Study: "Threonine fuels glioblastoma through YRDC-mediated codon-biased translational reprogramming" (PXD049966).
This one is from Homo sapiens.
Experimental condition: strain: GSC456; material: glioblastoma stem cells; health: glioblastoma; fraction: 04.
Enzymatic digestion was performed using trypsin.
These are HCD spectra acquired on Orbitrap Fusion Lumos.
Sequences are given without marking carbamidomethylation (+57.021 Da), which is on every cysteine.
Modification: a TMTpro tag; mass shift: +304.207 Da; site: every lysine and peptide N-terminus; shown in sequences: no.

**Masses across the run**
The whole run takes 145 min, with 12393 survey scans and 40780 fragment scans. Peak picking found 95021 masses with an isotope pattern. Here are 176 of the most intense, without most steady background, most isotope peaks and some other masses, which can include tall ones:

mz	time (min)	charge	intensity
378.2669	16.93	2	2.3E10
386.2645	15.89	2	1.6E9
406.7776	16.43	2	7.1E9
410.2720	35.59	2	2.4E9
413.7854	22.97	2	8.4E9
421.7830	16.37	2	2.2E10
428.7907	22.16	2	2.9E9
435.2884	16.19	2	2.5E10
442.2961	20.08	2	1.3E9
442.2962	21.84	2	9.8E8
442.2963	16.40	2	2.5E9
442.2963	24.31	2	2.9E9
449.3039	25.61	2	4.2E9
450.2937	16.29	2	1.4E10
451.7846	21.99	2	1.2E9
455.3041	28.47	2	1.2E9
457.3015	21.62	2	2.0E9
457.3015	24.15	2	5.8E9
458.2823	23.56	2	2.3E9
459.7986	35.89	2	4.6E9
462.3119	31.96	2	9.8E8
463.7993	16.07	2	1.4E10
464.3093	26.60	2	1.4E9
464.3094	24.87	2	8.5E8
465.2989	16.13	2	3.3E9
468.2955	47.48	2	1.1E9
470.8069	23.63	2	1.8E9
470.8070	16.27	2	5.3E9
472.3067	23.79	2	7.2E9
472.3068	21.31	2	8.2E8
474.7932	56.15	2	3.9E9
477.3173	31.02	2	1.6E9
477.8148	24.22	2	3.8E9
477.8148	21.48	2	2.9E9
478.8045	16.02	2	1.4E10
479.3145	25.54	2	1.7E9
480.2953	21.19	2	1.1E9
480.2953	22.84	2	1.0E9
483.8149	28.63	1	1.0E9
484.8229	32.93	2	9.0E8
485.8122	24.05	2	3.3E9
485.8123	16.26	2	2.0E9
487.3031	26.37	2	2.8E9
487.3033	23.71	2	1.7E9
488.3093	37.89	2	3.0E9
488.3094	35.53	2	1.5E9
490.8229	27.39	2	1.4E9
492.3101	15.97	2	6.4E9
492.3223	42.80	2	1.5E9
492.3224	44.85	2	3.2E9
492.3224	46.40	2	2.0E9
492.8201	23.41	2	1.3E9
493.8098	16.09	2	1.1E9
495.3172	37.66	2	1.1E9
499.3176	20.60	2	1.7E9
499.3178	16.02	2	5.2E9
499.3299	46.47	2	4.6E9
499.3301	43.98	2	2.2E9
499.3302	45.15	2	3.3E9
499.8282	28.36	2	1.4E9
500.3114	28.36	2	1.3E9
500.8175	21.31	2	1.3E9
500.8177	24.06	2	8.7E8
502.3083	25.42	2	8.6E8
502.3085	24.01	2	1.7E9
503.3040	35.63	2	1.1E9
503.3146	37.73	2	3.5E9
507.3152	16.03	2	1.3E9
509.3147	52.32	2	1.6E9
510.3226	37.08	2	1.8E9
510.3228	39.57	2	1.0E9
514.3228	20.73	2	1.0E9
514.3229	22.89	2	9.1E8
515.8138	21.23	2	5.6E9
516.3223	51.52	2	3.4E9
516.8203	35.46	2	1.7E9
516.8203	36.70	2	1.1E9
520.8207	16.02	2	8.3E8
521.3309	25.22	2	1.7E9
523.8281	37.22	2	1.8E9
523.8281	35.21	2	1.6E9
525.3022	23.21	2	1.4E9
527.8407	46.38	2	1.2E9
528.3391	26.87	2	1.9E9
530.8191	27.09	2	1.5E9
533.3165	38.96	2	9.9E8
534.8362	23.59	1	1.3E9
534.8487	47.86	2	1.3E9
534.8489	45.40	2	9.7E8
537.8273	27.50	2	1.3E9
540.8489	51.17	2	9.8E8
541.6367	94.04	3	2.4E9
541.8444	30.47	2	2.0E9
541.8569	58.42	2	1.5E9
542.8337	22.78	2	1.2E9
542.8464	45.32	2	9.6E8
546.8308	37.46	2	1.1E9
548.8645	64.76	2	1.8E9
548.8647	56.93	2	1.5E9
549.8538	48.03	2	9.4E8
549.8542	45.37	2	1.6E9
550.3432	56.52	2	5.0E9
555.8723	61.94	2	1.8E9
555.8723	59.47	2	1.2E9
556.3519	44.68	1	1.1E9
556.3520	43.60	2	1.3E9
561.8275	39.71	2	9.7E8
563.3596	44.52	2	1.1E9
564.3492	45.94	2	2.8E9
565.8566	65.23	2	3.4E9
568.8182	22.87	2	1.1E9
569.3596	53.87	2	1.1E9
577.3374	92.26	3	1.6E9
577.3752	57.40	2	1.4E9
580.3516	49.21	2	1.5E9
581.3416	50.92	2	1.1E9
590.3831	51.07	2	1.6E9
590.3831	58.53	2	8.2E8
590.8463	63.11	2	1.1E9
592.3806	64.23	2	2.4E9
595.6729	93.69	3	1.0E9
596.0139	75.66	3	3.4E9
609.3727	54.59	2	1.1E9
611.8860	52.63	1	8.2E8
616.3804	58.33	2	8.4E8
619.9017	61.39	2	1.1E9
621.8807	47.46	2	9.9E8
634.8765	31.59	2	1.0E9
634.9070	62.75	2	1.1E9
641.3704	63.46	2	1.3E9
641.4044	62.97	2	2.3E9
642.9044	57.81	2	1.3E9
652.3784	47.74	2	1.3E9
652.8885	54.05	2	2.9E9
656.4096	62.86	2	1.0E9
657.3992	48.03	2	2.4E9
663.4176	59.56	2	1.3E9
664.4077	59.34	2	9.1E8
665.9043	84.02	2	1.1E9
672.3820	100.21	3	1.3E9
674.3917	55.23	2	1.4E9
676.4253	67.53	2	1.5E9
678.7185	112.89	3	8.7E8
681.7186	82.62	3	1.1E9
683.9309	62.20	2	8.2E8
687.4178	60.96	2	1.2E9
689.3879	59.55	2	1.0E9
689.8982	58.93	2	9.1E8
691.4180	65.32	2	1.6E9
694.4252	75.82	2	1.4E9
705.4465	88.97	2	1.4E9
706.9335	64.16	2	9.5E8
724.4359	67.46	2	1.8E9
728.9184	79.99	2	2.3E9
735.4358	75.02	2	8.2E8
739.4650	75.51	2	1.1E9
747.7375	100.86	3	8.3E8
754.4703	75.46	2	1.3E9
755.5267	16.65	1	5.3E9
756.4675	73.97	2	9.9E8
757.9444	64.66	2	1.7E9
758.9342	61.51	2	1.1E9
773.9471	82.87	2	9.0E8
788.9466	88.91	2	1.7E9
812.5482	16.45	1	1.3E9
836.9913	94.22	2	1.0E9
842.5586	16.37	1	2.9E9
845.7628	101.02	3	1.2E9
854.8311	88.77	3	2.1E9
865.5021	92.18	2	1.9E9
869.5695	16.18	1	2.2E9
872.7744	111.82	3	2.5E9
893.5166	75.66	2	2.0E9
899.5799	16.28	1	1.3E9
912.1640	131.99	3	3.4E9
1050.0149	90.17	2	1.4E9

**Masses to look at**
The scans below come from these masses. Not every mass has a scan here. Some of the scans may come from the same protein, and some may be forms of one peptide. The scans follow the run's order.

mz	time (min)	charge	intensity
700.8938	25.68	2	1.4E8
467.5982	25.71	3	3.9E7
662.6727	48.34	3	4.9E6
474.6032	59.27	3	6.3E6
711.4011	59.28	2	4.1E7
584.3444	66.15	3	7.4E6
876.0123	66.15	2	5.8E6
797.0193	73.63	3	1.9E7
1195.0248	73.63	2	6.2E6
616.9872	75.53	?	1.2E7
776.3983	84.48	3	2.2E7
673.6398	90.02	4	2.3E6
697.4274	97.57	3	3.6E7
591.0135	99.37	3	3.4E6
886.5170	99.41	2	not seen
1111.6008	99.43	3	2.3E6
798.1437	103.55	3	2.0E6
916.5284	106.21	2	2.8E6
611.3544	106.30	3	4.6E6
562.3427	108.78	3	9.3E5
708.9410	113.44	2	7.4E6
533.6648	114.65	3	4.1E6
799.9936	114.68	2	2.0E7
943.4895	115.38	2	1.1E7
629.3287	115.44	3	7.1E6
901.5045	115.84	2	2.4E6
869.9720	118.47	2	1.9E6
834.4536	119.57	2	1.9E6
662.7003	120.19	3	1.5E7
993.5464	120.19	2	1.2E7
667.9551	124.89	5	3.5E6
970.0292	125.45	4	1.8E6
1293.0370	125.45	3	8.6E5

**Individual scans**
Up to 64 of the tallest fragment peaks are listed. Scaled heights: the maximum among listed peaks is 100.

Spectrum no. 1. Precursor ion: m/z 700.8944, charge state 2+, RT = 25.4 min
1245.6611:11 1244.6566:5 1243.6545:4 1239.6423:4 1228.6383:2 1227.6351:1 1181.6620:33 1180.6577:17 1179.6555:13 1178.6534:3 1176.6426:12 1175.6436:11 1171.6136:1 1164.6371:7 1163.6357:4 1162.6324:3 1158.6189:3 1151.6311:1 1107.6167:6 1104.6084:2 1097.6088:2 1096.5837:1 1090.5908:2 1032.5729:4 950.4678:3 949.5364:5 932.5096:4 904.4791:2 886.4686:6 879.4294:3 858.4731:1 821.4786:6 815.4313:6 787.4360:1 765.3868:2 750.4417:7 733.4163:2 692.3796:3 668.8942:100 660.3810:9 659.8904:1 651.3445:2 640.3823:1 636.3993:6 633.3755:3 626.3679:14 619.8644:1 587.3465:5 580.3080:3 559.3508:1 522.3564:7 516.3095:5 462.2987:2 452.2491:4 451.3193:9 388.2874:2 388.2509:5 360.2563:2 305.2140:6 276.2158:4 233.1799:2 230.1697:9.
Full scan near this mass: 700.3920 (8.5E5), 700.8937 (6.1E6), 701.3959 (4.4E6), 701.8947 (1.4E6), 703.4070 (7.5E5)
What it could be:
  M(+15.99)QANNAK, probability 0.99
Fragment assignments:
whole tag	305.2140
y1	451.3193
b1	452.2491
b2-CH4SO	516.3095
y2	522.3564
b2	580.3080
b3-CH4SO	587.3465
y3	636.3993
b3	651.3445
p-CH4SO²⁺	668.8942
p-NH3²⁺	692.3796
y4-NH3	733.4163
y4	750.4417
b4	765.3868
b5-CH4SO	815.4313
y5	821.4786
b5	879.4294
b6-CH4SO	886.4686
y6-NH3	932.5096
y6	949.5364
b6	950.4678

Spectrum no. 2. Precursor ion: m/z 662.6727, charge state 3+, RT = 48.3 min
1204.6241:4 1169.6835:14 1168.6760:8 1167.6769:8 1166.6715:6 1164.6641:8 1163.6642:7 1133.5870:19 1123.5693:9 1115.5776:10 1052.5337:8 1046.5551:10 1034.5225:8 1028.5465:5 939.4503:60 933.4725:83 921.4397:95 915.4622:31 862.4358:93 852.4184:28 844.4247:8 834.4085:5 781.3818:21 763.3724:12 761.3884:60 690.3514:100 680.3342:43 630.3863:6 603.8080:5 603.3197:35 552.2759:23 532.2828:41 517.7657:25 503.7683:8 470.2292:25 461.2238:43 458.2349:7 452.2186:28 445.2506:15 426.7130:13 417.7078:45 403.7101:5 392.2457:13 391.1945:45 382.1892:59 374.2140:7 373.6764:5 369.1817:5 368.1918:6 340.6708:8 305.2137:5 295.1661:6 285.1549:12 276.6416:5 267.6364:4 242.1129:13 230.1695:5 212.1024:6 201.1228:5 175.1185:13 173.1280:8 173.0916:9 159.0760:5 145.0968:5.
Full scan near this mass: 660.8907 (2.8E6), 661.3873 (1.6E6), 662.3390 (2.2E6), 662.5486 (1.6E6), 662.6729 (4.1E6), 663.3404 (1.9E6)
What it could be:
  SCQTASIATASASAQAR with an M+1 precursor, probability 0.99
Fragment assignments:
int TA-CO	145.0968
int AS	159.0760
int TA	173.0916
int SI-CO	173.1280
y1	175.1185
int SI	201.1228
whole tag	305.2137
y3	374.2140
b1	392.2457
y4	445.2506
y10-H2O²⁺	458.2349
y5	532.2828
b2	552.2759
y6	603.3197
b3	680.3342
y7	690.3514
y8	761.3884
b4-H2O	763.3724
b4	781.3818
b5-H2O	834.4085
y9-H2O	844.4247
b5	852.4184
y9	862.4358
y10-H2O	915.4622
b6-H2O	921.4397
y10	933.4725
b6	939.4503
y11-H2O	1028.5465
b7-H2O	1034.5225
y11	1046.5551
b7	1052.5337
y12-H2O	1115.5776
b8	1123.5693
y12	1133.5870
y13	1204.6241

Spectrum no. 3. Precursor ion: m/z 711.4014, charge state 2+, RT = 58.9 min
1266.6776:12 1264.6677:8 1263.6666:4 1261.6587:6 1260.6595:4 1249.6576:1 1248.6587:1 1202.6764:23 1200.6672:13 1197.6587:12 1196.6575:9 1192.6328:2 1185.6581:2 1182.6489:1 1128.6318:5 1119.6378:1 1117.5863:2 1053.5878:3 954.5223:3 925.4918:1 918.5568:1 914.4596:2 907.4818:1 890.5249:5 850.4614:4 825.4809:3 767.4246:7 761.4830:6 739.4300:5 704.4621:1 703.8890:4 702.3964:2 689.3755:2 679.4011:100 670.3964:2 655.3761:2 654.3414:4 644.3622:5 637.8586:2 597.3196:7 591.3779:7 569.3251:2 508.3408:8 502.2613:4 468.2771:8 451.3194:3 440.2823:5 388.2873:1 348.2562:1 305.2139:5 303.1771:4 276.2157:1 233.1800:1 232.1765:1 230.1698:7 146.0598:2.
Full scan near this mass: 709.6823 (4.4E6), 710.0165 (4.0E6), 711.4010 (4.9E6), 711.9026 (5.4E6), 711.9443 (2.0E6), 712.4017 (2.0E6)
What it could be:
  YEGLM(+15.99)GK, probability 0.99
Fragment assignments:
whole tag	305.2139
a1	440.2823
y1	451.3194
b1	468.2771
y2	508.3408
a2	569.3251
y3-CH4SO	591.3779
b2	597.3196
b3	654.3414
y3	655.3761
p-CH4SO²⁺	679.4011
p-H2O²⁺	702.3964
y4-CH4SO	704.4621
a4	739.4300
y5-CH4SO	761.4830
b4	767.4246
y5	825.4809
b5-CH4SO	850.4614
y6-CH4SO	890.5249
b6-CH4SO	907.4818
b5	914.4596
y6	954.5223

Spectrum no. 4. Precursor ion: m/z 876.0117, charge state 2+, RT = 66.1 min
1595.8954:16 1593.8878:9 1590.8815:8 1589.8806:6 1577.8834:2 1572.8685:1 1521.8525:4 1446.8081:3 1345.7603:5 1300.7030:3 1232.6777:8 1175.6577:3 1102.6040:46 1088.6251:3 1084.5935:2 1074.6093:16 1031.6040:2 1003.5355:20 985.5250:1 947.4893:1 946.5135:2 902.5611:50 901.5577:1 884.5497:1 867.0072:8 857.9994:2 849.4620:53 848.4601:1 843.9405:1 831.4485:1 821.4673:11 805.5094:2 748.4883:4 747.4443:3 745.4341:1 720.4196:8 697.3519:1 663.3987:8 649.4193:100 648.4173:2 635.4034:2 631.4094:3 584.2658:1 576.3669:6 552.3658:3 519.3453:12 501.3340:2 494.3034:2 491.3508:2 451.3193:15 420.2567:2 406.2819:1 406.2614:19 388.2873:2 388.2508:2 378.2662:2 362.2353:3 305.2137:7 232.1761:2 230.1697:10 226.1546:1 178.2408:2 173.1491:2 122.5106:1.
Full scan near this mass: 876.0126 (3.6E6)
What it could be:
  TIGSGEPGVPTK, probability 0.99
Fragment assignments:
whole tag	305.2137
a1	378.2662
b1	406.2614
y1	451.3193
a2	491.3508
b2-H2O	501.3340
b2	519.3453
y2	552.3658
b3	576.3669
y3-H2O	631.4094
a4	635.4034
y3	649.4193
b4	663.3987
b5	720.4196
y4	748.4883
y5	805.5094
a6	821.4673
b6-H2O	831.4485
b6	849.4620
p-H2O²⁺	867.0072
y6-H2O	884.5497
y6	902.5611
b7	946.5135
b8-H2O	985.5250
b8	1003.5355
y7	1031.6040
a9	1074.6093
b9-H2O	1084.5935
y8	1088.6251
b9	1102.6040
y9	1175.6577
y10	1232.6777
b11	1300.7030
y11	1345.7603

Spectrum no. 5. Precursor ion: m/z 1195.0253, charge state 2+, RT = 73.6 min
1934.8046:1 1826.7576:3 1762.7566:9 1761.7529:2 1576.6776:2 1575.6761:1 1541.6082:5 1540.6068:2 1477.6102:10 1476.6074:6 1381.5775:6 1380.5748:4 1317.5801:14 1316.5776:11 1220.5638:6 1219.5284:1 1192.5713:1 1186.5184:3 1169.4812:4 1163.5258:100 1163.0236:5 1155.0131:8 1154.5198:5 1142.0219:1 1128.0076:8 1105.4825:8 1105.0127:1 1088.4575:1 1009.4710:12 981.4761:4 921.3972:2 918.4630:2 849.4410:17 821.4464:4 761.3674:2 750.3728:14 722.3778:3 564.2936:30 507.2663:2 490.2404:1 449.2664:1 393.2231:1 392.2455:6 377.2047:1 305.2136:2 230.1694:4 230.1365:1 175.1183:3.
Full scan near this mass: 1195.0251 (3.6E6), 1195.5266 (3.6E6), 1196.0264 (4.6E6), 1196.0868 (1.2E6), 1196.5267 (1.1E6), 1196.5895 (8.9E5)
What it could be:
  SGDWVCPNPSCGNM(+15.99)NFAR, probability 0.99
Fragment assignments:
y1	175.1183
whole tag	305.2136
b1	392.2455
y3	393.2231
b2	449.2664
y4-NH3	490.2404
y4	507.2663
b3	564.2936
a4	722.3778
b4	750.3728
y7-CH4SO	761.3674
a5	821.4464
b5	849.4410
y8-CH4SO	921.3972
a6	981.4761
b6	1009.4710
y10-CH4SO	1105.4825
p-CH4SO²⁺	1163.0236
y10	1169.4812
p-NH3²⁺	1186.5184
a8	1192.5713
y11-CH4SO	1219.5284
b8	1220.5638
y12-CH4SO	1316.5776
y12-CH4SO isotope	1317.5801
y12	1380.5748
y12 isotope	1381.5775
y13-CH4SO	1476.6074
y13-CH4SO isotope	1477.6102
y13	1540.6068
y14-CH4SO	1575.6761
y14-CH4SO isotope	1576.6776
y15-CH4SO	1761.7529

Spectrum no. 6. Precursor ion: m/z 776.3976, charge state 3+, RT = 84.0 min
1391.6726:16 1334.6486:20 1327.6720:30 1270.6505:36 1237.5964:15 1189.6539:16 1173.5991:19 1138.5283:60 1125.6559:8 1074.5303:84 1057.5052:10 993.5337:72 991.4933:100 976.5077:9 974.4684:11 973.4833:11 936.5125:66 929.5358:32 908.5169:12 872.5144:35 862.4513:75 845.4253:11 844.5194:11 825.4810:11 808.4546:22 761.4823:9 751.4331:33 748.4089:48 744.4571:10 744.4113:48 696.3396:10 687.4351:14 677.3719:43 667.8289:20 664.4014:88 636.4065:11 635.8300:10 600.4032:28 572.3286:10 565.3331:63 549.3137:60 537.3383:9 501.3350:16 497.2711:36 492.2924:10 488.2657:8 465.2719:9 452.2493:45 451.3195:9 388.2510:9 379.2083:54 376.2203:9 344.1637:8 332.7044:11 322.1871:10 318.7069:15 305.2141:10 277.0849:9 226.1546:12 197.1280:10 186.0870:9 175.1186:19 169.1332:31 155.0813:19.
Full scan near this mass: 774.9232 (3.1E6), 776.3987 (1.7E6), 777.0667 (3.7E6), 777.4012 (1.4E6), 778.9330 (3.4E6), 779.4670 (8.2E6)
What it could be:
  M(+15.99)LVSGQGPVM(+15.99)ENAQGLGFR, probability 0.99
Fragment assignments:
int GP	155.0813
int PV-CO	169.1332
y1	175.1186
int GQ	186.0870
int PV	197.1280
int M(+15.99)E	277.0849
whole tag	305.2141
y2	322.1871
int PVM(+15.99)	344.1637
y3	379.2083
b1	452.2493
y4	492.2924
b2-CH4SO	501.3350
a2	537.3383
y5	549.3137
b2	565.3331
b3-CH4SO	600.4032
y12-CH4SO²⁺	635.8300
a3	636.4065
b3	664.4014
y12²⁺	667.8289
y6	677.3719
b4-CH4SO	687.4351
y13²⁺	696.3396
b5-CH4SO	744.4571
y7	748.4089
b4	751.4331
b5	808.4546
y8-NH3	845.4253
y8	862.4513
b6-CH4SO	872.5144
a6	908.5169
b7-CH4SO	929.5358
b6	936.5125
y9-H2O	973.4833
y9-NH3	974.4684
b7-NH3	976.5077
y9	991.4933
b7	993.5337
y10-CH4SO	1074.5303
b9-CH4SO	1125.6559
y10	1138.5283
y11-CH4SO	1173.5991
b9	1189.6539
y11	1237.5964
y12-CH4SO	1270.6505
y13-CH4SO	1327.6720
y12	1334.6486
y13	1391.6726

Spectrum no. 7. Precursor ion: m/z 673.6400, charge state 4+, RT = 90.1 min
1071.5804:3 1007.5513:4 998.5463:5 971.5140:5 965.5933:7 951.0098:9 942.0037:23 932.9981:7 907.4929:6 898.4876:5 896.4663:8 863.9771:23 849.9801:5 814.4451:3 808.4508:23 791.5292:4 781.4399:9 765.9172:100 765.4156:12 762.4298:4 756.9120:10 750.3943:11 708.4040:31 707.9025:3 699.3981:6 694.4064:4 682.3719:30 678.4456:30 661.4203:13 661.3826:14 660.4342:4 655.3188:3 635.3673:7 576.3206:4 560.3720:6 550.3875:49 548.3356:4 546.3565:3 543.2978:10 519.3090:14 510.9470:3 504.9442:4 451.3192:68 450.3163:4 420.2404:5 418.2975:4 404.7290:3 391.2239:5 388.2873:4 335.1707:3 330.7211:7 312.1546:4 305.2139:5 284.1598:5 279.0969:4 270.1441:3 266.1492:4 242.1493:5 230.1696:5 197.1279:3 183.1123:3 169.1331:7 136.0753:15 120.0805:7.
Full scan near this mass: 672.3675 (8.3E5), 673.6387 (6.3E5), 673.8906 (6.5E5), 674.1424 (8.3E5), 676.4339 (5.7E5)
What it could be:
  DVYVDSKDPVSSLQVK, probability 0.99
Fragment assignments:
imm(Y)	136.0753
int PV-CO	169.1331
int PV	197.1279
int LQ	242.1493
int PVS-H2O	266.1492
int PVS	284.1598
whole tag	305.2139
int DPV	312.1546
b1	420.2404
y1	451.3192
b2	519.3090
int KD	548.3356
y2	550.3875
int DSK	635.3673
y3-H2O	660.4342
y3-NH3	661.4203
y3	678.4456
b3	682.3719
b7-H2O²⁺	699.3981
b7²⁺	708.4040
int DSKD	750.3943
b8-H2O²⁺	756.9120
b8²⁺	765.9172
b4	781.4399
y4	791.5292
b9²⁺	814.4451
b10²⁺	863.9771
b5	896.4663
b11-H2O²⁺	898.4876
b11²⁺	907.4929
b12-H2O²⁺	942.0037
b12²⁺	951.0098
y6	965.5933
b13-H2O²⁺	998.5463
b13²⁺	1007.5513
b14²⁺	1071.5804

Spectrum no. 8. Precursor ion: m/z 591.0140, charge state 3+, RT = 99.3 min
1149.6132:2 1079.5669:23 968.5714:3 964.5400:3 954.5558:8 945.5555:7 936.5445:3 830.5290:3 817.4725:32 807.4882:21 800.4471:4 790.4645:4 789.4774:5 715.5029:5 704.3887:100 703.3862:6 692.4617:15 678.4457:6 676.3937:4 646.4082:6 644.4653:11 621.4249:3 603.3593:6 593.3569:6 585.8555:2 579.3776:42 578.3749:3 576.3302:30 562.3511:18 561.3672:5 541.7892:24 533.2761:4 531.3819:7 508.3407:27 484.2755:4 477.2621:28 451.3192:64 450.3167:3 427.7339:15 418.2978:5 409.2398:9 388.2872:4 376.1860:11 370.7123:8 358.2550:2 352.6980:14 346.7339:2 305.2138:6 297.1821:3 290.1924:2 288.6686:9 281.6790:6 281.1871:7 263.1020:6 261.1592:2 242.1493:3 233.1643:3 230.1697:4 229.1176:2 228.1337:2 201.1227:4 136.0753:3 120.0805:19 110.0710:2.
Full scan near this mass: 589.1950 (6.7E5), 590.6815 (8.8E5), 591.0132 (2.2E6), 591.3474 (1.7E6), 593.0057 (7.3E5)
What it could be:
  GDVQLFDLQK, probability 0.99
Fragment assignments:
imm(F)	120.0805
int DL-CO	201.1227
int VQ	228.1337
int DL	229.1176
int LF-CO	233.1643
int QL	242.1493
int LF	261.1592
int FD	263.1020
y2-NH3²⁺	281.6790
y2²⁺	290.1924
whole tag	305.2138
y3²⁺	346.7339
int LFD	376.1860
y1	451.3192
b2	477.2621
y2-H2O	561.3672
y2-NH3	562.3511
b3	576.3302
y2	579.3776
a4	676.3937
y3	692.4617
b4	704.3887
y4-H2O	789.4774
y4-NH3	790.4645
b5-NH3	800.4471
y4	807.4882
b5	817.4725
y5-H2O	936.5445
y5	954.5558
b6	964.5400
b7	1079.5669

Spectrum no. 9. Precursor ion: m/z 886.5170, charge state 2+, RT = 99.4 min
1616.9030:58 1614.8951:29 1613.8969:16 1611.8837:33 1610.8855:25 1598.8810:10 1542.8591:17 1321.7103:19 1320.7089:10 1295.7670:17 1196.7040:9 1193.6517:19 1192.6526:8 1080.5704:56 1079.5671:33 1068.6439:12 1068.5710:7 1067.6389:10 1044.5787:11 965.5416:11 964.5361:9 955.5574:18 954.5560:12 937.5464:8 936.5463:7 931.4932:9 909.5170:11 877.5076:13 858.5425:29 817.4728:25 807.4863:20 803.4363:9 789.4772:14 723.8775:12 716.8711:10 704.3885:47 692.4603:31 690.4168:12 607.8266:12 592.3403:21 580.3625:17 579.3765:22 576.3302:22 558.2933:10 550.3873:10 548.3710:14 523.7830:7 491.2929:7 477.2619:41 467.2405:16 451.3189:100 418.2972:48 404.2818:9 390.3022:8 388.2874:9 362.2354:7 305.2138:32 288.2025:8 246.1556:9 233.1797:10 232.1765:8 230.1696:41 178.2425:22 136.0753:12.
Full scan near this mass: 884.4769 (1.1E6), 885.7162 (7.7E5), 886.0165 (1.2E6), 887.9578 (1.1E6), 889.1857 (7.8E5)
What it could be:
  GDVQLFDLQK with an M+1 precursor, probability 0.99
Fragment assignments:
whole tag	305.2138
b1	362.2354
y1	451.3189
b2	477.2619
b3	576.3302
y2	579.3765
y3	692.4603
b4	704.3885
y4-H2O	789.4772
y4	807.4863
b5	817.4728
p-NH3²⁺	877.5076
y5-H2O	936.5463
y5-H2O isotope	937.5464
y5	954.5560
y5 isotope	955.5574
b6	964.5361
b6 isotope	965.5416
y6	1067.6389
y6 isotope	1068.6439
b7	1079.5671
b7 isotope	1080.5704
b8	1192.6526
b8 isotope	1193.6517
b9	1320.7089
b9 isotope	1321.7103

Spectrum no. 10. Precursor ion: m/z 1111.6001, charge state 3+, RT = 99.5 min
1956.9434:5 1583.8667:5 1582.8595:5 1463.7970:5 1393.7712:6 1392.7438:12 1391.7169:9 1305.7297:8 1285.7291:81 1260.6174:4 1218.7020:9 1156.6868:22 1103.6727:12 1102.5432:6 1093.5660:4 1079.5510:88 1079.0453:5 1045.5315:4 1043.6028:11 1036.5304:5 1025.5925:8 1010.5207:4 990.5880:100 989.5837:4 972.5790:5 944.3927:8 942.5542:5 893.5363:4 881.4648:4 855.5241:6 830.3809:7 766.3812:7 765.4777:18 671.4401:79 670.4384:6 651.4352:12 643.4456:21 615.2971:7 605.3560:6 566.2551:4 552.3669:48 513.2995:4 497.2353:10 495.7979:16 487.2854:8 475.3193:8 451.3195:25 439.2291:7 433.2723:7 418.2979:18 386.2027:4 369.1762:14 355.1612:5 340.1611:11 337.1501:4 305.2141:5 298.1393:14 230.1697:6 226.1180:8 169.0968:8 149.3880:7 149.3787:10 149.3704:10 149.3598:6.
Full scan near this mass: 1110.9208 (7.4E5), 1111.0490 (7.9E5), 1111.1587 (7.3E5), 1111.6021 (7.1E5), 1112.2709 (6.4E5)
What it could be:
  LGPVPSSTIEPAEAQSASSDLPQNVTK with an M+1 precursor, probability 0.98
Fragment assignments:
int PA	169.0968
int PQ	226.1180
int EPA	298.1393
whole tag	305.2141
int PQN	340.1611
int PAEA	369.1762
b1	418.2979
int PQNV	439.2291
y1	451.3195
b2	475.3193
y6-NH3²⁺	487.2854
y6²⁺	495.7979
int PAEAQ	497.2353
y2	552.3669
int PSSTIE	615.2971
a4	643.4456
y3	651.4352
b4	671.4401
y4	765.4777
b6	855.5241
y5	893.5363
b7	942.5542
y6-H2O	972.5790
y6	990.5880
b8-H2O	1025.5925
b8	1043.6028
y18-H2O²⁺	1079.5510
y7	1103.6727
b9	1156.6868
y8	1218.7020
b10	1285.7291
y9	1305.7297
y11	1463.7970
b13	1582.8595
b13 isotope	1583.8667

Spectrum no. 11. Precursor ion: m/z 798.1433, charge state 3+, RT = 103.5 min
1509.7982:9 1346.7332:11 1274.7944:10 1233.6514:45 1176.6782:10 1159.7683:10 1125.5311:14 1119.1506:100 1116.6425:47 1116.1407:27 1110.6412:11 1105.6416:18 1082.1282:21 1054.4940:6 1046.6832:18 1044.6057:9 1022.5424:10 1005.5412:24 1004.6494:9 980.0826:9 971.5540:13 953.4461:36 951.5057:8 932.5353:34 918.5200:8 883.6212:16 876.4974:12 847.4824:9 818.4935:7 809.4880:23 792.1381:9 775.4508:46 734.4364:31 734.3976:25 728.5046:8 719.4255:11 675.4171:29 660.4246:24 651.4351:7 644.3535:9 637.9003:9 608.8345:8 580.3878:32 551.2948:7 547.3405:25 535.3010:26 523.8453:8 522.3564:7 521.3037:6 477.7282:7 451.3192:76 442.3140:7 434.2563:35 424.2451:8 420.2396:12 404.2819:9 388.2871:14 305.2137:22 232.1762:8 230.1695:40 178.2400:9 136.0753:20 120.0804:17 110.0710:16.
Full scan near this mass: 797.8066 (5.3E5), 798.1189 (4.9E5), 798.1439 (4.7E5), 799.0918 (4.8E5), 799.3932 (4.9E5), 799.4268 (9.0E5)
What it could be:
  ELLDTELDLYKK, probability 0.99
Fragment assignments:
imm(Y)	136.0753
whole tag	305.2137
b1	434.2563
y2²⁺	442.3140
y1	451.3192
y3²⁺	523.8453
b2	547.3405
y4²⁺	580.3878
y5²⁺	637.9003
b3	660.4246
b4	775.4508
p-H2O³⁺	792.1381
y8²⁺	809.4880
b5	876.4974
y2	883.6212
b11²⁺	971.5540
y11²⁺	980.0826
b6	1005.5412
y3	1046.6832
y4	1159.7683
b8	1233.6514
y5	1274.7944
b9	1346.7332
b10	1509.7982

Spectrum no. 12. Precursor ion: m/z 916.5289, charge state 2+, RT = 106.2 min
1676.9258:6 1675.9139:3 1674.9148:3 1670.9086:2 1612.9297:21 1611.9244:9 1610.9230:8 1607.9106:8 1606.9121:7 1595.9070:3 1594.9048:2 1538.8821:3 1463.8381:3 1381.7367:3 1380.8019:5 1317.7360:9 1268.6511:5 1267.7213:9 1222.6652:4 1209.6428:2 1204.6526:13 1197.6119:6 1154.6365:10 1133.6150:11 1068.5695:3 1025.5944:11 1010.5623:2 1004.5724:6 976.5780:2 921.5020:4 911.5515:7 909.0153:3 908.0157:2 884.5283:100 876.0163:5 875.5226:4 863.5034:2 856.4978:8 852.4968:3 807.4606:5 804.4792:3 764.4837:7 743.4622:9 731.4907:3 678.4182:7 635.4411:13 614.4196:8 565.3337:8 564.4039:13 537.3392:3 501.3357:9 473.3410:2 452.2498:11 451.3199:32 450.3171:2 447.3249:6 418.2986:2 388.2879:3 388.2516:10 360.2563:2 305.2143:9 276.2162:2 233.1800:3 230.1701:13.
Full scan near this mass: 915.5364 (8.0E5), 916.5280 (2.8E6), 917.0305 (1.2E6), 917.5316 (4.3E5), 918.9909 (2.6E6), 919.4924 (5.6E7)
What it could be:
  M(+15.99)IIENFEALK, probability 0.99
Fragment assignments:
whole tag	305.2143
y1	451.3199
b1	452.2498
b2-CH4SO	501.3357
a2	537.3392
y2	564.4039
b2	565.3337
b3-CH4SO	614.4196
y3	635.4411
b3	678.4182
b4-CH4SO	743.4622
y4	764.4837
b4	807.4606
p-CH4SO²⁺	884.5283
p-NH3²⁺	908.0157
y5	911.5515
b5	921.5020
b6-CH4SO	1004.5724
y6	1025.5944
b6	1068.5695
b7-CH4SO	1133.6150
y7	1154.6365
b7	1197.6119
b8-CH4SO	1204.6526
y8	1267.7213
b8	1268.6511
b9-CH4SO	1317.7360
y9	1380.8019
b9	1381.7367

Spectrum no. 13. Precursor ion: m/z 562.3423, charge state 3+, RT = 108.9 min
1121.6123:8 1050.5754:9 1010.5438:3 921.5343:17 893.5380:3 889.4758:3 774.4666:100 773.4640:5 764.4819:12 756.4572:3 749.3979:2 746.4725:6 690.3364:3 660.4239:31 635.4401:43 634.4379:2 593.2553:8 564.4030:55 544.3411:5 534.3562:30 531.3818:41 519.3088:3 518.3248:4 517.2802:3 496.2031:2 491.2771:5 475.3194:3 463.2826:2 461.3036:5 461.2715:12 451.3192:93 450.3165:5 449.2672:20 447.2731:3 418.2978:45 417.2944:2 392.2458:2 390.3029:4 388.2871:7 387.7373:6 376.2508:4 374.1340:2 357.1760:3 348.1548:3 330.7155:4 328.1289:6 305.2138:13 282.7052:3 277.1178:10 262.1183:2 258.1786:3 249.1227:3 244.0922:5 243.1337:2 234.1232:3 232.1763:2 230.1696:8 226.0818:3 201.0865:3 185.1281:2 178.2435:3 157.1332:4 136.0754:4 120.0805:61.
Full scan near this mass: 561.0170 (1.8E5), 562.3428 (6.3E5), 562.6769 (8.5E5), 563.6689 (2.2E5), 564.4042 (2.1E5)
Relative to scan 12, this peptide measures about 147.04 Da lighter. Recurring here: that scan's y1, y2, y3 and y4. Shifted by that mass: that scan's b2 to 418.2978 (b1 here), b3 to 531.3818 (b2 here), b4 to 660.4239 (b3 here), b5 to 774.4666 (b4 here), b6 to 921.5343 (b5 here).
What it could be:
  IIENFEALK, probability 0.99
Fragment assignments:
imm(F)	120.0805
int AL-CO	157.1332
int AL	185.1281
int EA	201.0865
int EN-H2O	226.0818
int NF-CO	234.1232
int IE	243.1337
int EN	244.0922
int FE-CO	249.1227
int NF	262.1183
int FE	277.1178
y2²⁺	282.7052
whole tag	305.2138
int FEA	348.1548
int IEN	357.1760
a1	390.3029
b1	418.2978
y5-H2O²⁺	447.2731
y1	451.3192
b2	531.3818
y2	564.4030
y3	635.4401
b3	660.4239
y4-H2O	746.4725
b4-H2O	756.4572
y4	764.4819
b4	774.4666
y5-H2O	893.5380
b5	921.5343
b6	1050.5754
b7	1121.6123

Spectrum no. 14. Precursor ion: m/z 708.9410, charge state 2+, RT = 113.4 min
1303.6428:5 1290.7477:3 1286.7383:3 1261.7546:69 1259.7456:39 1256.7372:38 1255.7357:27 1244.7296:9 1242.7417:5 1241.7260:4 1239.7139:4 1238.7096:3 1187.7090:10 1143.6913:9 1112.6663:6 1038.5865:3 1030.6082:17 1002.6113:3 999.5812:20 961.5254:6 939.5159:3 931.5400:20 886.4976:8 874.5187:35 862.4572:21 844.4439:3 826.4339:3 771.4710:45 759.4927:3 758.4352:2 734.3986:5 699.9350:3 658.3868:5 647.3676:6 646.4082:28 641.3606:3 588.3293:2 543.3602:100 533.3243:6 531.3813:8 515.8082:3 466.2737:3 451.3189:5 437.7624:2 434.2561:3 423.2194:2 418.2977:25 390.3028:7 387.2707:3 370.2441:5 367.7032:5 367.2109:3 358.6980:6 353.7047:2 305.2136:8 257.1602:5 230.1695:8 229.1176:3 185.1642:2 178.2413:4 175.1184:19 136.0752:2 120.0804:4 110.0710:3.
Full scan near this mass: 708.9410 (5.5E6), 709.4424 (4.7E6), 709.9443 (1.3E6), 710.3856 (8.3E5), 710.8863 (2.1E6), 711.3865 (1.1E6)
What it could be:
  LLDIDGVLVR, probability 0.99
Fragment assignments:
y1	175.1184
int LD	229.1176
y2-NH3	257.1602
whole tag	305.2136
y3-NH3	370.2441
y3	387.2707
a1	390.3028
b1	418.2977
b2	531.3813
y5	543.3602
y6-NH3	641.3606
b3	646.4082
y6	658.3868
p-H2O²⁺	699.9350
b4	759.4927
y7	771.4710
b5	874.5187
y8	886.4976
b6	931.5400
y9	999.5812
a7	1002.6113
b7	1030.6082
b8	1143.6913

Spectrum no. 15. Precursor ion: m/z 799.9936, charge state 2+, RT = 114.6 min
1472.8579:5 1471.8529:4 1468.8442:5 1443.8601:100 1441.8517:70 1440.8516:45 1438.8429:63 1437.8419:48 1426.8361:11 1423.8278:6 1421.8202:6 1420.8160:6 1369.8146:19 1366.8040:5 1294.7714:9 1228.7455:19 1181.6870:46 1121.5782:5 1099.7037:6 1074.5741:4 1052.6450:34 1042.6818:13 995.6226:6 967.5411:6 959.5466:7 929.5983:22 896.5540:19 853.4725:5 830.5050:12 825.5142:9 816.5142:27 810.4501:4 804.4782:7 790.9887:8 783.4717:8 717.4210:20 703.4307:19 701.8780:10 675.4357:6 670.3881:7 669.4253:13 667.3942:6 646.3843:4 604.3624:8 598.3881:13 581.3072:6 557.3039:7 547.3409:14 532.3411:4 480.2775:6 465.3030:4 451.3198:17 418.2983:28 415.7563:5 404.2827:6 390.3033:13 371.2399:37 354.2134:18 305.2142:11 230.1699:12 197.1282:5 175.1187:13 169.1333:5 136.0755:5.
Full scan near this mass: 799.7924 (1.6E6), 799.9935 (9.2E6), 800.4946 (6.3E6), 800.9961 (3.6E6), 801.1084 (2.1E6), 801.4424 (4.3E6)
What it could be:
  IEGVLLLGEPVR, probability 0.99
Fragment assignments:
y1	175.1187
whole tag	305.2142
y3-NH3	354.2134
y3	371.2399
a1	390.3033
b1	418.2983
b2	547.3409
y5	557.3039
b3	604.3624
y6	670.3881
a4	675.4357
b4	703.4307
y7	783.4717
p-H2O²⁺	790.9887
b5	816.5142
y8	896.5540
b6	929.5983
y9	995.6226
b7	1042.6818
y10	1052.6450
b8	1099.7037
y11	1181.6870
b9	1228.7455

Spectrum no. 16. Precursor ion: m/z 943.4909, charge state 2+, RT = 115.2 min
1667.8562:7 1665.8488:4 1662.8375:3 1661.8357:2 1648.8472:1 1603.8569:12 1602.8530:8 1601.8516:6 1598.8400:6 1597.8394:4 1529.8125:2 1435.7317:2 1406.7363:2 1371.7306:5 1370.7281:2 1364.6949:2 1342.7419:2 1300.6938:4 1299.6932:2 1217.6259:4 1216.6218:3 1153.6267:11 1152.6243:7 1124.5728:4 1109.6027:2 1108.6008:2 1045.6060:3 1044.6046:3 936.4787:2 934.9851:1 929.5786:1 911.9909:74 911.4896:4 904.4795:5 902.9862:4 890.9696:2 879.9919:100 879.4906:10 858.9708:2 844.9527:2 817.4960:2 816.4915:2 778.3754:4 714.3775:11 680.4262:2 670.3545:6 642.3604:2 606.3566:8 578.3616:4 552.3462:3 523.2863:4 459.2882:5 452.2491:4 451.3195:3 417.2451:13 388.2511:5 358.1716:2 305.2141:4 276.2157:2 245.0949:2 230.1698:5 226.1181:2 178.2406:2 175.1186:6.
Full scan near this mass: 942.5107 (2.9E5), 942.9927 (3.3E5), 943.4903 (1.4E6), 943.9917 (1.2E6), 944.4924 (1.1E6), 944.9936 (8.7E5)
What it could be:
  M(+15.99)AFPLLDM(+15.99)VDLER, probability 0.90
Fragment assignments:
y1	175.1186
whole tag	305.2141
y3	417.2451
b1	452.2491
b2-CH4SO	459.2882
b2	523.2863
b3-CH4SO	606.3566
a3	642.3604
b3	670.3545
y6-CH4SO	714.3775
y6	778.3754
b5-CH4SO	816.4915
p-CH4SO²⁺	911.4896
b6-CH4SO	929.5786
b7-CH4SO	1044.6046
b7-CH4SO isotope	1045.6060
b7	1108.6008
b7 isotope	1109.6027
y10-CH4SO	1152.6243
y10	1216.6218
y11-CH4SO	1299.6932
y12-CH4SO	1370.7281

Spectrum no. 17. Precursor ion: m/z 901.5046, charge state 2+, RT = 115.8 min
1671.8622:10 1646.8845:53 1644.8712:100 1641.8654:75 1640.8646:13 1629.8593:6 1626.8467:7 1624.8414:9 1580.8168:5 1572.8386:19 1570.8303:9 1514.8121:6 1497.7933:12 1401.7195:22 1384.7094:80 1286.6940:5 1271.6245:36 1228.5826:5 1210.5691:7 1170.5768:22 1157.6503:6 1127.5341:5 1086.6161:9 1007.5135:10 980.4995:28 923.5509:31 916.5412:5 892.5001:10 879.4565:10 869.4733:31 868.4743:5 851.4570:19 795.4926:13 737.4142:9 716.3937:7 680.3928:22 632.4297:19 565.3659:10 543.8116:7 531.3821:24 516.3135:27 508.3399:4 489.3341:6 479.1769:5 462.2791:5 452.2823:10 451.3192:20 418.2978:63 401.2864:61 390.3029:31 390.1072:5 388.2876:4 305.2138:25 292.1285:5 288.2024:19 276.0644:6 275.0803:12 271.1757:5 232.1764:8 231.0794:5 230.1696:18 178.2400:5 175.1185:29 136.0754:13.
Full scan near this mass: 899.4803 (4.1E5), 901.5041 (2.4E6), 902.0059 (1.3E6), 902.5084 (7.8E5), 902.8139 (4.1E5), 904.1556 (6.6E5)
What it could be:
  ILTYQYAEDLIR, probability 0.99
Fragment assignments:
imm(Y)	136.0754
y1	175.1185
y2-NH3	271.1757
y2	288.2024
int YQ	292.1285
whole tag	305.2138
a1	390.3029
y3	401.2864
b1	418.2978
int YAED	479.1769
y4	516.3135
b2	531.3821
b3	632.4297
y6	716.3937
b4	795.4926
y7	879.4565
p-H2O²⁺	892.5001
b5	923.5509
y8	1007.5135
b6	1086.6161
b7	1157.6503
y9	1170.5768
y10	1271.6245
b8	1286.6940
y11	1384.7094
b9	1401.7195
b10	1514.8121

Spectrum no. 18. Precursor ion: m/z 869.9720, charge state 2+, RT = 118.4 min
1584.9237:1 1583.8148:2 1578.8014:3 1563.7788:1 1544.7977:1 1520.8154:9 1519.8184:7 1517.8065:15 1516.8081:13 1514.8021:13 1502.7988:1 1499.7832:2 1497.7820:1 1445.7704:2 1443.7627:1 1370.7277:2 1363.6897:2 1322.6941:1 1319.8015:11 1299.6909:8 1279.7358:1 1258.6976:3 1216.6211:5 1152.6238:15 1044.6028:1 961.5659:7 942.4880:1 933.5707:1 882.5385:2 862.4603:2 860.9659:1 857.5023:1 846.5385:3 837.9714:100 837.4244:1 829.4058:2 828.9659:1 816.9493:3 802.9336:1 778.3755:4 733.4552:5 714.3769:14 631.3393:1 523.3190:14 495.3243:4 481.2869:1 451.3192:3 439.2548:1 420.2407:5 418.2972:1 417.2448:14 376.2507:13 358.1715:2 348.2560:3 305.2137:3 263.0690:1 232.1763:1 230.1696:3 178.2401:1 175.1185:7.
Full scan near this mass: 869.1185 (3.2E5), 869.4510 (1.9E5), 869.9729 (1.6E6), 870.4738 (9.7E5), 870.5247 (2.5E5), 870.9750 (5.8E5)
Against scan 16, this peptide measures about 147.04 Da lighter. The peaks in common include that scan's y1, y3, y6 and y10. Shifted by that mass: that scan's b2 to 376.2507 (b1 here), b3 to 523.3190 (b2 here), b7 to 961.5659 (b6 here).
What it could be:
  AFPLLDM(+15.99)VDLER, probability 0.99
Fragment assignments:
y1	175.1185
whole tag	305.2137
a1	348.2560
b1	376.2507
y3	417.2448
int PLLD	439.2548
a2	495.3243
b2	523.3190
y5	631.3393
y6-CH4SO	714.3769
b4	733.4552
y6	778.3755
y7-CH4SO	829.4058
p-CH4SO²⁺	837.9714
b5	846.5385
p-H2O²⁺	860.9659
a6	933.5707
y8-CH4SO	942.4880
b6	961.5659
b7-CH4SO	1044.6028
y10-CH4SO	1152.6238
y10	1216.6211
b9-CH4SO	1258.6976
y11-CH4SO	1299.6909
b9	1322.6941
y11	1363.6897

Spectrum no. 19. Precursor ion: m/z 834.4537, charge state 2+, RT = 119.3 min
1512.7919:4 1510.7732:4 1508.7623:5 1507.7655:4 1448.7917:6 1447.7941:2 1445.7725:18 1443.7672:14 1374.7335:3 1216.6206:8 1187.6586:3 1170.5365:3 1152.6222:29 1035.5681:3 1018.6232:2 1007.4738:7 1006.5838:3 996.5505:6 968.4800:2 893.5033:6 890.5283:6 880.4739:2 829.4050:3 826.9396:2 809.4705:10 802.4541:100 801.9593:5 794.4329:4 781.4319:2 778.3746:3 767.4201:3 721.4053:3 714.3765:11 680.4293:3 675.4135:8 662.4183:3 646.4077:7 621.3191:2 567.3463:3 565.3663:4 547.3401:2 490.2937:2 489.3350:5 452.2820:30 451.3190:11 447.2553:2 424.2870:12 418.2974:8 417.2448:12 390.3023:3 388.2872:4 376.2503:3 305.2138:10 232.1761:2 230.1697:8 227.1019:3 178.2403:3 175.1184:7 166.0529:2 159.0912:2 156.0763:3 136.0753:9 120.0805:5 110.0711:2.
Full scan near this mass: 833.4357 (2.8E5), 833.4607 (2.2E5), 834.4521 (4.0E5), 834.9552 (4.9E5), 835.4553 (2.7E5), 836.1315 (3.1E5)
Against scan 18, the neutral mass is about 71.04 Da lighter. The peaks in common include scan 18's y1, y3, y6 and y10. Moved by the same mass: that scan's b2 to 452.2820 (b1 here), b4 to 662.4183 (b3 here), b6 to 890.5283 (b5 here).
What it could be:
  FPLLDM(+15.99)VDLER, probability 0.98
Fragment assignments:
imm(F)	120.0805
y1	175.1184
whole tag	305.2138
y3	417.2448
a1	424.2870
b1	452.2820
b3	662.4183
y6-CH4SO	714.3765
y6	778.3746
p-CH4SO²⁺	802.4541
y7-CH4SO	829.4050
b5	890.5283
y10-CH4SO	1152.6222
b8-CH4SO	1187.6586
y10	1216.6206

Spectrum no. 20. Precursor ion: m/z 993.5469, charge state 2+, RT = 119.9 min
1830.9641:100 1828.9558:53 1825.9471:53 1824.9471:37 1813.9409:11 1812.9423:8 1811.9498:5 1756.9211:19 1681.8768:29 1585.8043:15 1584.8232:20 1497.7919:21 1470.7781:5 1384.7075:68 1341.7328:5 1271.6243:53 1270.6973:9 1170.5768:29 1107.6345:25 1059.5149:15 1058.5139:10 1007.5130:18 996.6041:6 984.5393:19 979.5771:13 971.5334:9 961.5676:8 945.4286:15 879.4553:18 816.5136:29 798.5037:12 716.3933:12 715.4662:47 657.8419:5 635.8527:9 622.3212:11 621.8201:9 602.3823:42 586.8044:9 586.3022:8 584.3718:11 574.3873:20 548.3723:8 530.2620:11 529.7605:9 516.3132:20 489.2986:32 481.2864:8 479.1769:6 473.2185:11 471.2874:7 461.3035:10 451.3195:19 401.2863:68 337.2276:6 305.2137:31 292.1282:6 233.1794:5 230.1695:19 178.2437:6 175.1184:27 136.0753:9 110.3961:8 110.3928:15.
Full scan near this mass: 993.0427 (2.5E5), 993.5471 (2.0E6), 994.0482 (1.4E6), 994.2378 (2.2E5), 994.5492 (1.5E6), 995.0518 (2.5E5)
Compared with scan 17, the neutral mass is about 184.08 Da heavier. Recurring here: scan 17's y3, y4, y6, y7, y8, y9, y10 and y11. Moved by the same mass: that scan's b1 to 602.3823 (b3 here), b2 to 715.4662 (b4 here), b3 to 816.5136 (b5 here), b4 to 979.5771 (b6 here), b5 to 1107.6345 (b7 here).
What it could be:
  PSILTYQYAEDLIR, probability 0.99
Fragment assignments:
imm(Y)	136.0753
y1	175.1184
int YQ	292.1282
whole tag	305.2137
y3	401.2863
a2	461.3035
b2-H2O	471.2874
int YAED	479.1769
b2	489.2986
y4	516.3132
a3	574.3873
b3-H2O	584.3718
b3	602.3823
b4	715.4662
y6	716.3933
b5-H2O	798.5037
b5	816.5136
y7	879.4553
b6-H2O	961.5676
b6	979.5771
p-H2O²⁺	984.5393
y8	1007.5130
b7	1107.6345
y9	1170.5768
b8	1270.6973
y10	1271.6243
b9	1341.7328
y11	1384.7075
b10	1470.7781
y12	1497.7919
y13	1584.8232
b11	1585.8043

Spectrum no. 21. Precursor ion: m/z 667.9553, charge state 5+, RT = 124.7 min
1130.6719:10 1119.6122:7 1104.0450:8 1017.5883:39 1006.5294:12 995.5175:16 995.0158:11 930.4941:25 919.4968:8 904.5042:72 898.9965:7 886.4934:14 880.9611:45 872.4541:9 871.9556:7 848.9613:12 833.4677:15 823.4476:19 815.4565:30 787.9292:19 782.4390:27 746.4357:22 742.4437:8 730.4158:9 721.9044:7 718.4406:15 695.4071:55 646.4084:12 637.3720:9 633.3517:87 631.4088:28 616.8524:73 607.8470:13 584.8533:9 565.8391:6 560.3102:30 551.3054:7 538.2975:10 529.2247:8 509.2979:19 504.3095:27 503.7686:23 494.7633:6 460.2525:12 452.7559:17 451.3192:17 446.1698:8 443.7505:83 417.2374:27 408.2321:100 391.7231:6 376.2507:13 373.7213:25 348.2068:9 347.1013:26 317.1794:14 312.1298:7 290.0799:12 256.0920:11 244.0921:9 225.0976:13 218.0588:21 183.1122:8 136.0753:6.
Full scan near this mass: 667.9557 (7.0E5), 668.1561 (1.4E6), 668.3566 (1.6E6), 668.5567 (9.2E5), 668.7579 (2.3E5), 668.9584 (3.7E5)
What it could be:
  AQELSALLGCEVDADQVILSHSPM(+15.99)K, probability 0.99
Fragment assignments:
int GC	218.0588
int SH	225.0976
int DQ	244.0921
int CE	290.0799
int SHS	312.1298
int GCE	347.1013
y3²⁺	348.2068
b1	376.2507
y4²⁺	391.7231
int GCEV	446.1698
y1	451.3192
y5²⁺	460.2525
y6-H2O²⁺	494.7633
y6²⁺	503.7686
b2	504.3095
y7-H2O²⁺	551.3054
y7²⁺	560.3102
y8-CH4SO²⁺	584.8533
y8-H2O²⁺	607.8470
y8²⁺	616.8524
y3-CH4SO	631.4088
b3	633.3517
y3	695.4071
a4	718.4406
y10-NH3²⁺	721.9044
y10²⁺	730.4158
b4	746.4357
y4	782.4390
y11²⁺	787.9292
b5-H2O	815.4565
y12²⁺	823.4476
b5	833.4677
y13-CH4SO²⁺	848.9613
y13-H2O²⁺	871.9556
y13-NH3²⁺	872.4541
y13²⁺	880.9611
b6-H2O	886.4934
b6	904.5042
y5	919.4968
y14²⁺	930.4941
y15²⁺	995.0158
y15²⁺ isotope	995.5175
y6	1006.5294
b7	1017.5883
y7	1119.6122
b8	1130.6719

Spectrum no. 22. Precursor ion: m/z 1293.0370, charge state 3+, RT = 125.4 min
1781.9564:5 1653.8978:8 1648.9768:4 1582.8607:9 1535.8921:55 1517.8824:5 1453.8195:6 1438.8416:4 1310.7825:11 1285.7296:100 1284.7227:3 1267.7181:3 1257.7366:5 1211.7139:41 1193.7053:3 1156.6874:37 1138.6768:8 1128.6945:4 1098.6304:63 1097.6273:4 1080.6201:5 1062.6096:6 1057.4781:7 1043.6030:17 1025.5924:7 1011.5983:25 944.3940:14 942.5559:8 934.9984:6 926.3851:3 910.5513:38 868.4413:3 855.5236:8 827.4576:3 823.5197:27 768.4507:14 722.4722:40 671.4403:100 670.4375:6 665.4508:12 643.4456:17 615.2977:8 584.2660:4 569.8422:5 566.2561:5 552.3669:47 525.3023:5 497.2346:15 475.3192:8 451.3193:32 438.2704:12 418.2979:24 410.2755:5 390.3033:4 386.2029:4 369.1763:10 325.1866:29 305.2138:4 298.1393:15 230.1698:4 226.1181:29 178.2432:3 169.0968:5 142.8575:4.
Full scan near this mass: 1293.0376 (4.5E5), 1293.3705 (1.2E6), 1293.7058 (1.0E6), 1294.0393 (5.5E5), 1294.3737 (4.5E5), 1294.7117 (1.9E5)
What it could be:
  LGPVPSSTIEPAEAQSASSDLPQVLSTSTGLTK, probability 0.99
Fragment assignments:
int PA	169.0968
int PQ	226.1181
int EPA	298.1393
whole tag	305.2138
int PQV	325.1866
int PAEA	369.1763
a1	390.3033
b1	418.2979
int LPQV	438.2704
y1	451.3193
b2	475.3192
int PAEAQ	497.2346
int PQVLS	525.3023
y2	552.3669
int PAEAQS	584.2660
int PSSTIE	615.2977
a4	643.4456
y3	665.4508
b4	671.4403
y4	722.4722
y12²⁺	768.4507
y5	823.5197
b6	855.5236
y6	910.5513
b7	942.5559
y7	1011.5983
b8-H2O	1025.5924
b8	1043.6030
y8-H2O	1080.6201
y8	1098.6304
a9	1128.6945
b9-H2O	1138.6768
b9	1156.6874
y9-H2O	1193.7053
y9	1211.7139
a10	1257.7366
b10-H2O	1267.7181
b10	1285.7296
y10	1310.7825
y11	1438.8416
b12	1453.8195
y12-H2O	1517.8824
y12	1535.8921
b13	1582.8607
y13	1648.9768
b14	1653.8978
b15	1781.9564

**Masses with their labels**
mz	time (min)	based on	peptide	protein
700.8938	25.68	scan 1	M(+15.99)QANNAK	RPL29
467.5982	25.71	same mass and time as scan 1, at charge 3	M(+15.99)QANNAK	RPL29
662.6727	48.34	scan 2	SCQTASIATASASAQAR with an M+1 precursor	DYNC2I2
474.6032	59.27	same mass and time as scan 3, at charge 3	YEGLM(+15.99)GK	HDHD5
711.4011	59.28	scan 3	YEGLM(+15.99)GK	HDHD5
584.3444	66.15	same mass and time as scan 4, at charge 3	TIGSGEPGVPTK	RBM26
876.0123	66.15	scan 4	TIGSGEPGVPTK	RBM26
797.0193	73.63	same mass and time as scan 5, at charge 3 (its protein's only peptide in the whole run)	SGDWVCPNPSCGNM(+15.99)NFAR	TAF15 (rests on one peptide)
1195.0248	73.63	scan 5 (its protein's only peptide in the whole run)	SGDWVCPNPSCGNM(+15.99)NFAR	TAF15 (rests on one peptide)
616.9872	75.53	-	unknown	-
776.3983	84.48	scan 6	M(+15.99)LVSGQGPVM(+15.99)ENAQGLGFR	HDHD5
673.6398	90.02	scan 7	DVYVDSKDPVSSLQVK	NDUFAF4
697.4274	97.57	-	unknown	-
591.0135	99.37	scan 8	GDVQLFDLQK	DYNC2I2
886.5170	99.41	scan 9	GDVQLFDLQK with an M+1 precursor	DYNC2I2
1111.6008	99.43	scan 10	LGPVPSSTIEPAEAQSASSDLPQNVTK with an M+1 precursor	RBM26
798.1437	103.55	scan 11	ELLDTELDLYKK	RBM26
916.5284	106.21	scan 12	M(+15.99)IIENFEALK	RBM26
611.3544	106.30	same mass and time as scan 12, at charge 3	M(+15.99)IIENFEALK	RBM26
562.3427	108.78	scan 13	IIENFEALK	RBM26
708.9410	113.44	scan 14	LLDIDGVLVR	HDHD5
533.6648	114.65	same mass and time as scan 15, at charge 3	IEGVLLLGEPVR	HDHD5
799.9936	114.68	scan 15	IEGVLLLGEPVR	HDHD5
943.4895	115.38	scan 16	M(+15.99)AFPLLDM(+15.99)VDLER	HDHD5
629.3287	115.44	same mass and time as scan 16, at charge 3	M(+15.99)AFPLLDM(+15.99)VDLER	HDHD5
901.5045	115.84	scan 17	ILTYQYAEDLIR	HDHD5
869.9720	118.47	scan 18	AFPLLDM(+15.99)VDLER	HDHD5
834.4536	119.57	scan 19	FPLLDM(+15.99)VDLER	HDHD5
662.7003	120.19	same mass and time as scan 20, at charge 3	PSILTYQYAEDLIR	HDHD5
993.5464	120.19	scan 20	PSILTYQYAEDLIR	HDHD5
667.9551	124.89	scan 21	AQELSALLGCEVDADQVILSHSPM(+15.99)K	HDHD5
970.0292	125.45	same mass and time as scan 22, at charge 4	LGPVPSSTIEPAEAQSASSDLPQVLSTSTGLTK	a variant or close relative of RBM26
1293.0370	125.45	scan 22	LGPVPSSTIEPAEAQSASSDLPQVLSTSTGLTK	a variant or close relative of RBM26

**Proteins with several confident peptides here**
- Scans 2, 8 and 9: 2 peptides of Cytoplasmic dynein 2 intermediate chain 2 (DYNC2I2, Q96EX3). These scans cover residues 64-80 and 458-467 of its 536 residues.
- Scans 3, 6, 14, 15, 16, 17, 18, 19, 20 and 21: 10 peptides of Haloacid dehalogenase-like hydrolase domain-containing 5 (HDHD5, Q9BXW7). These scans cover residues 50-59, 100-124, 134-152, 162-174, 189-200 and 273-293 of its 423 residues.
- Scans 4, 10, 11, 12, 13 and 22: 6 peptides of RNA-binding protein 26 (RBM26, Q5T8P6) or of its close relatives.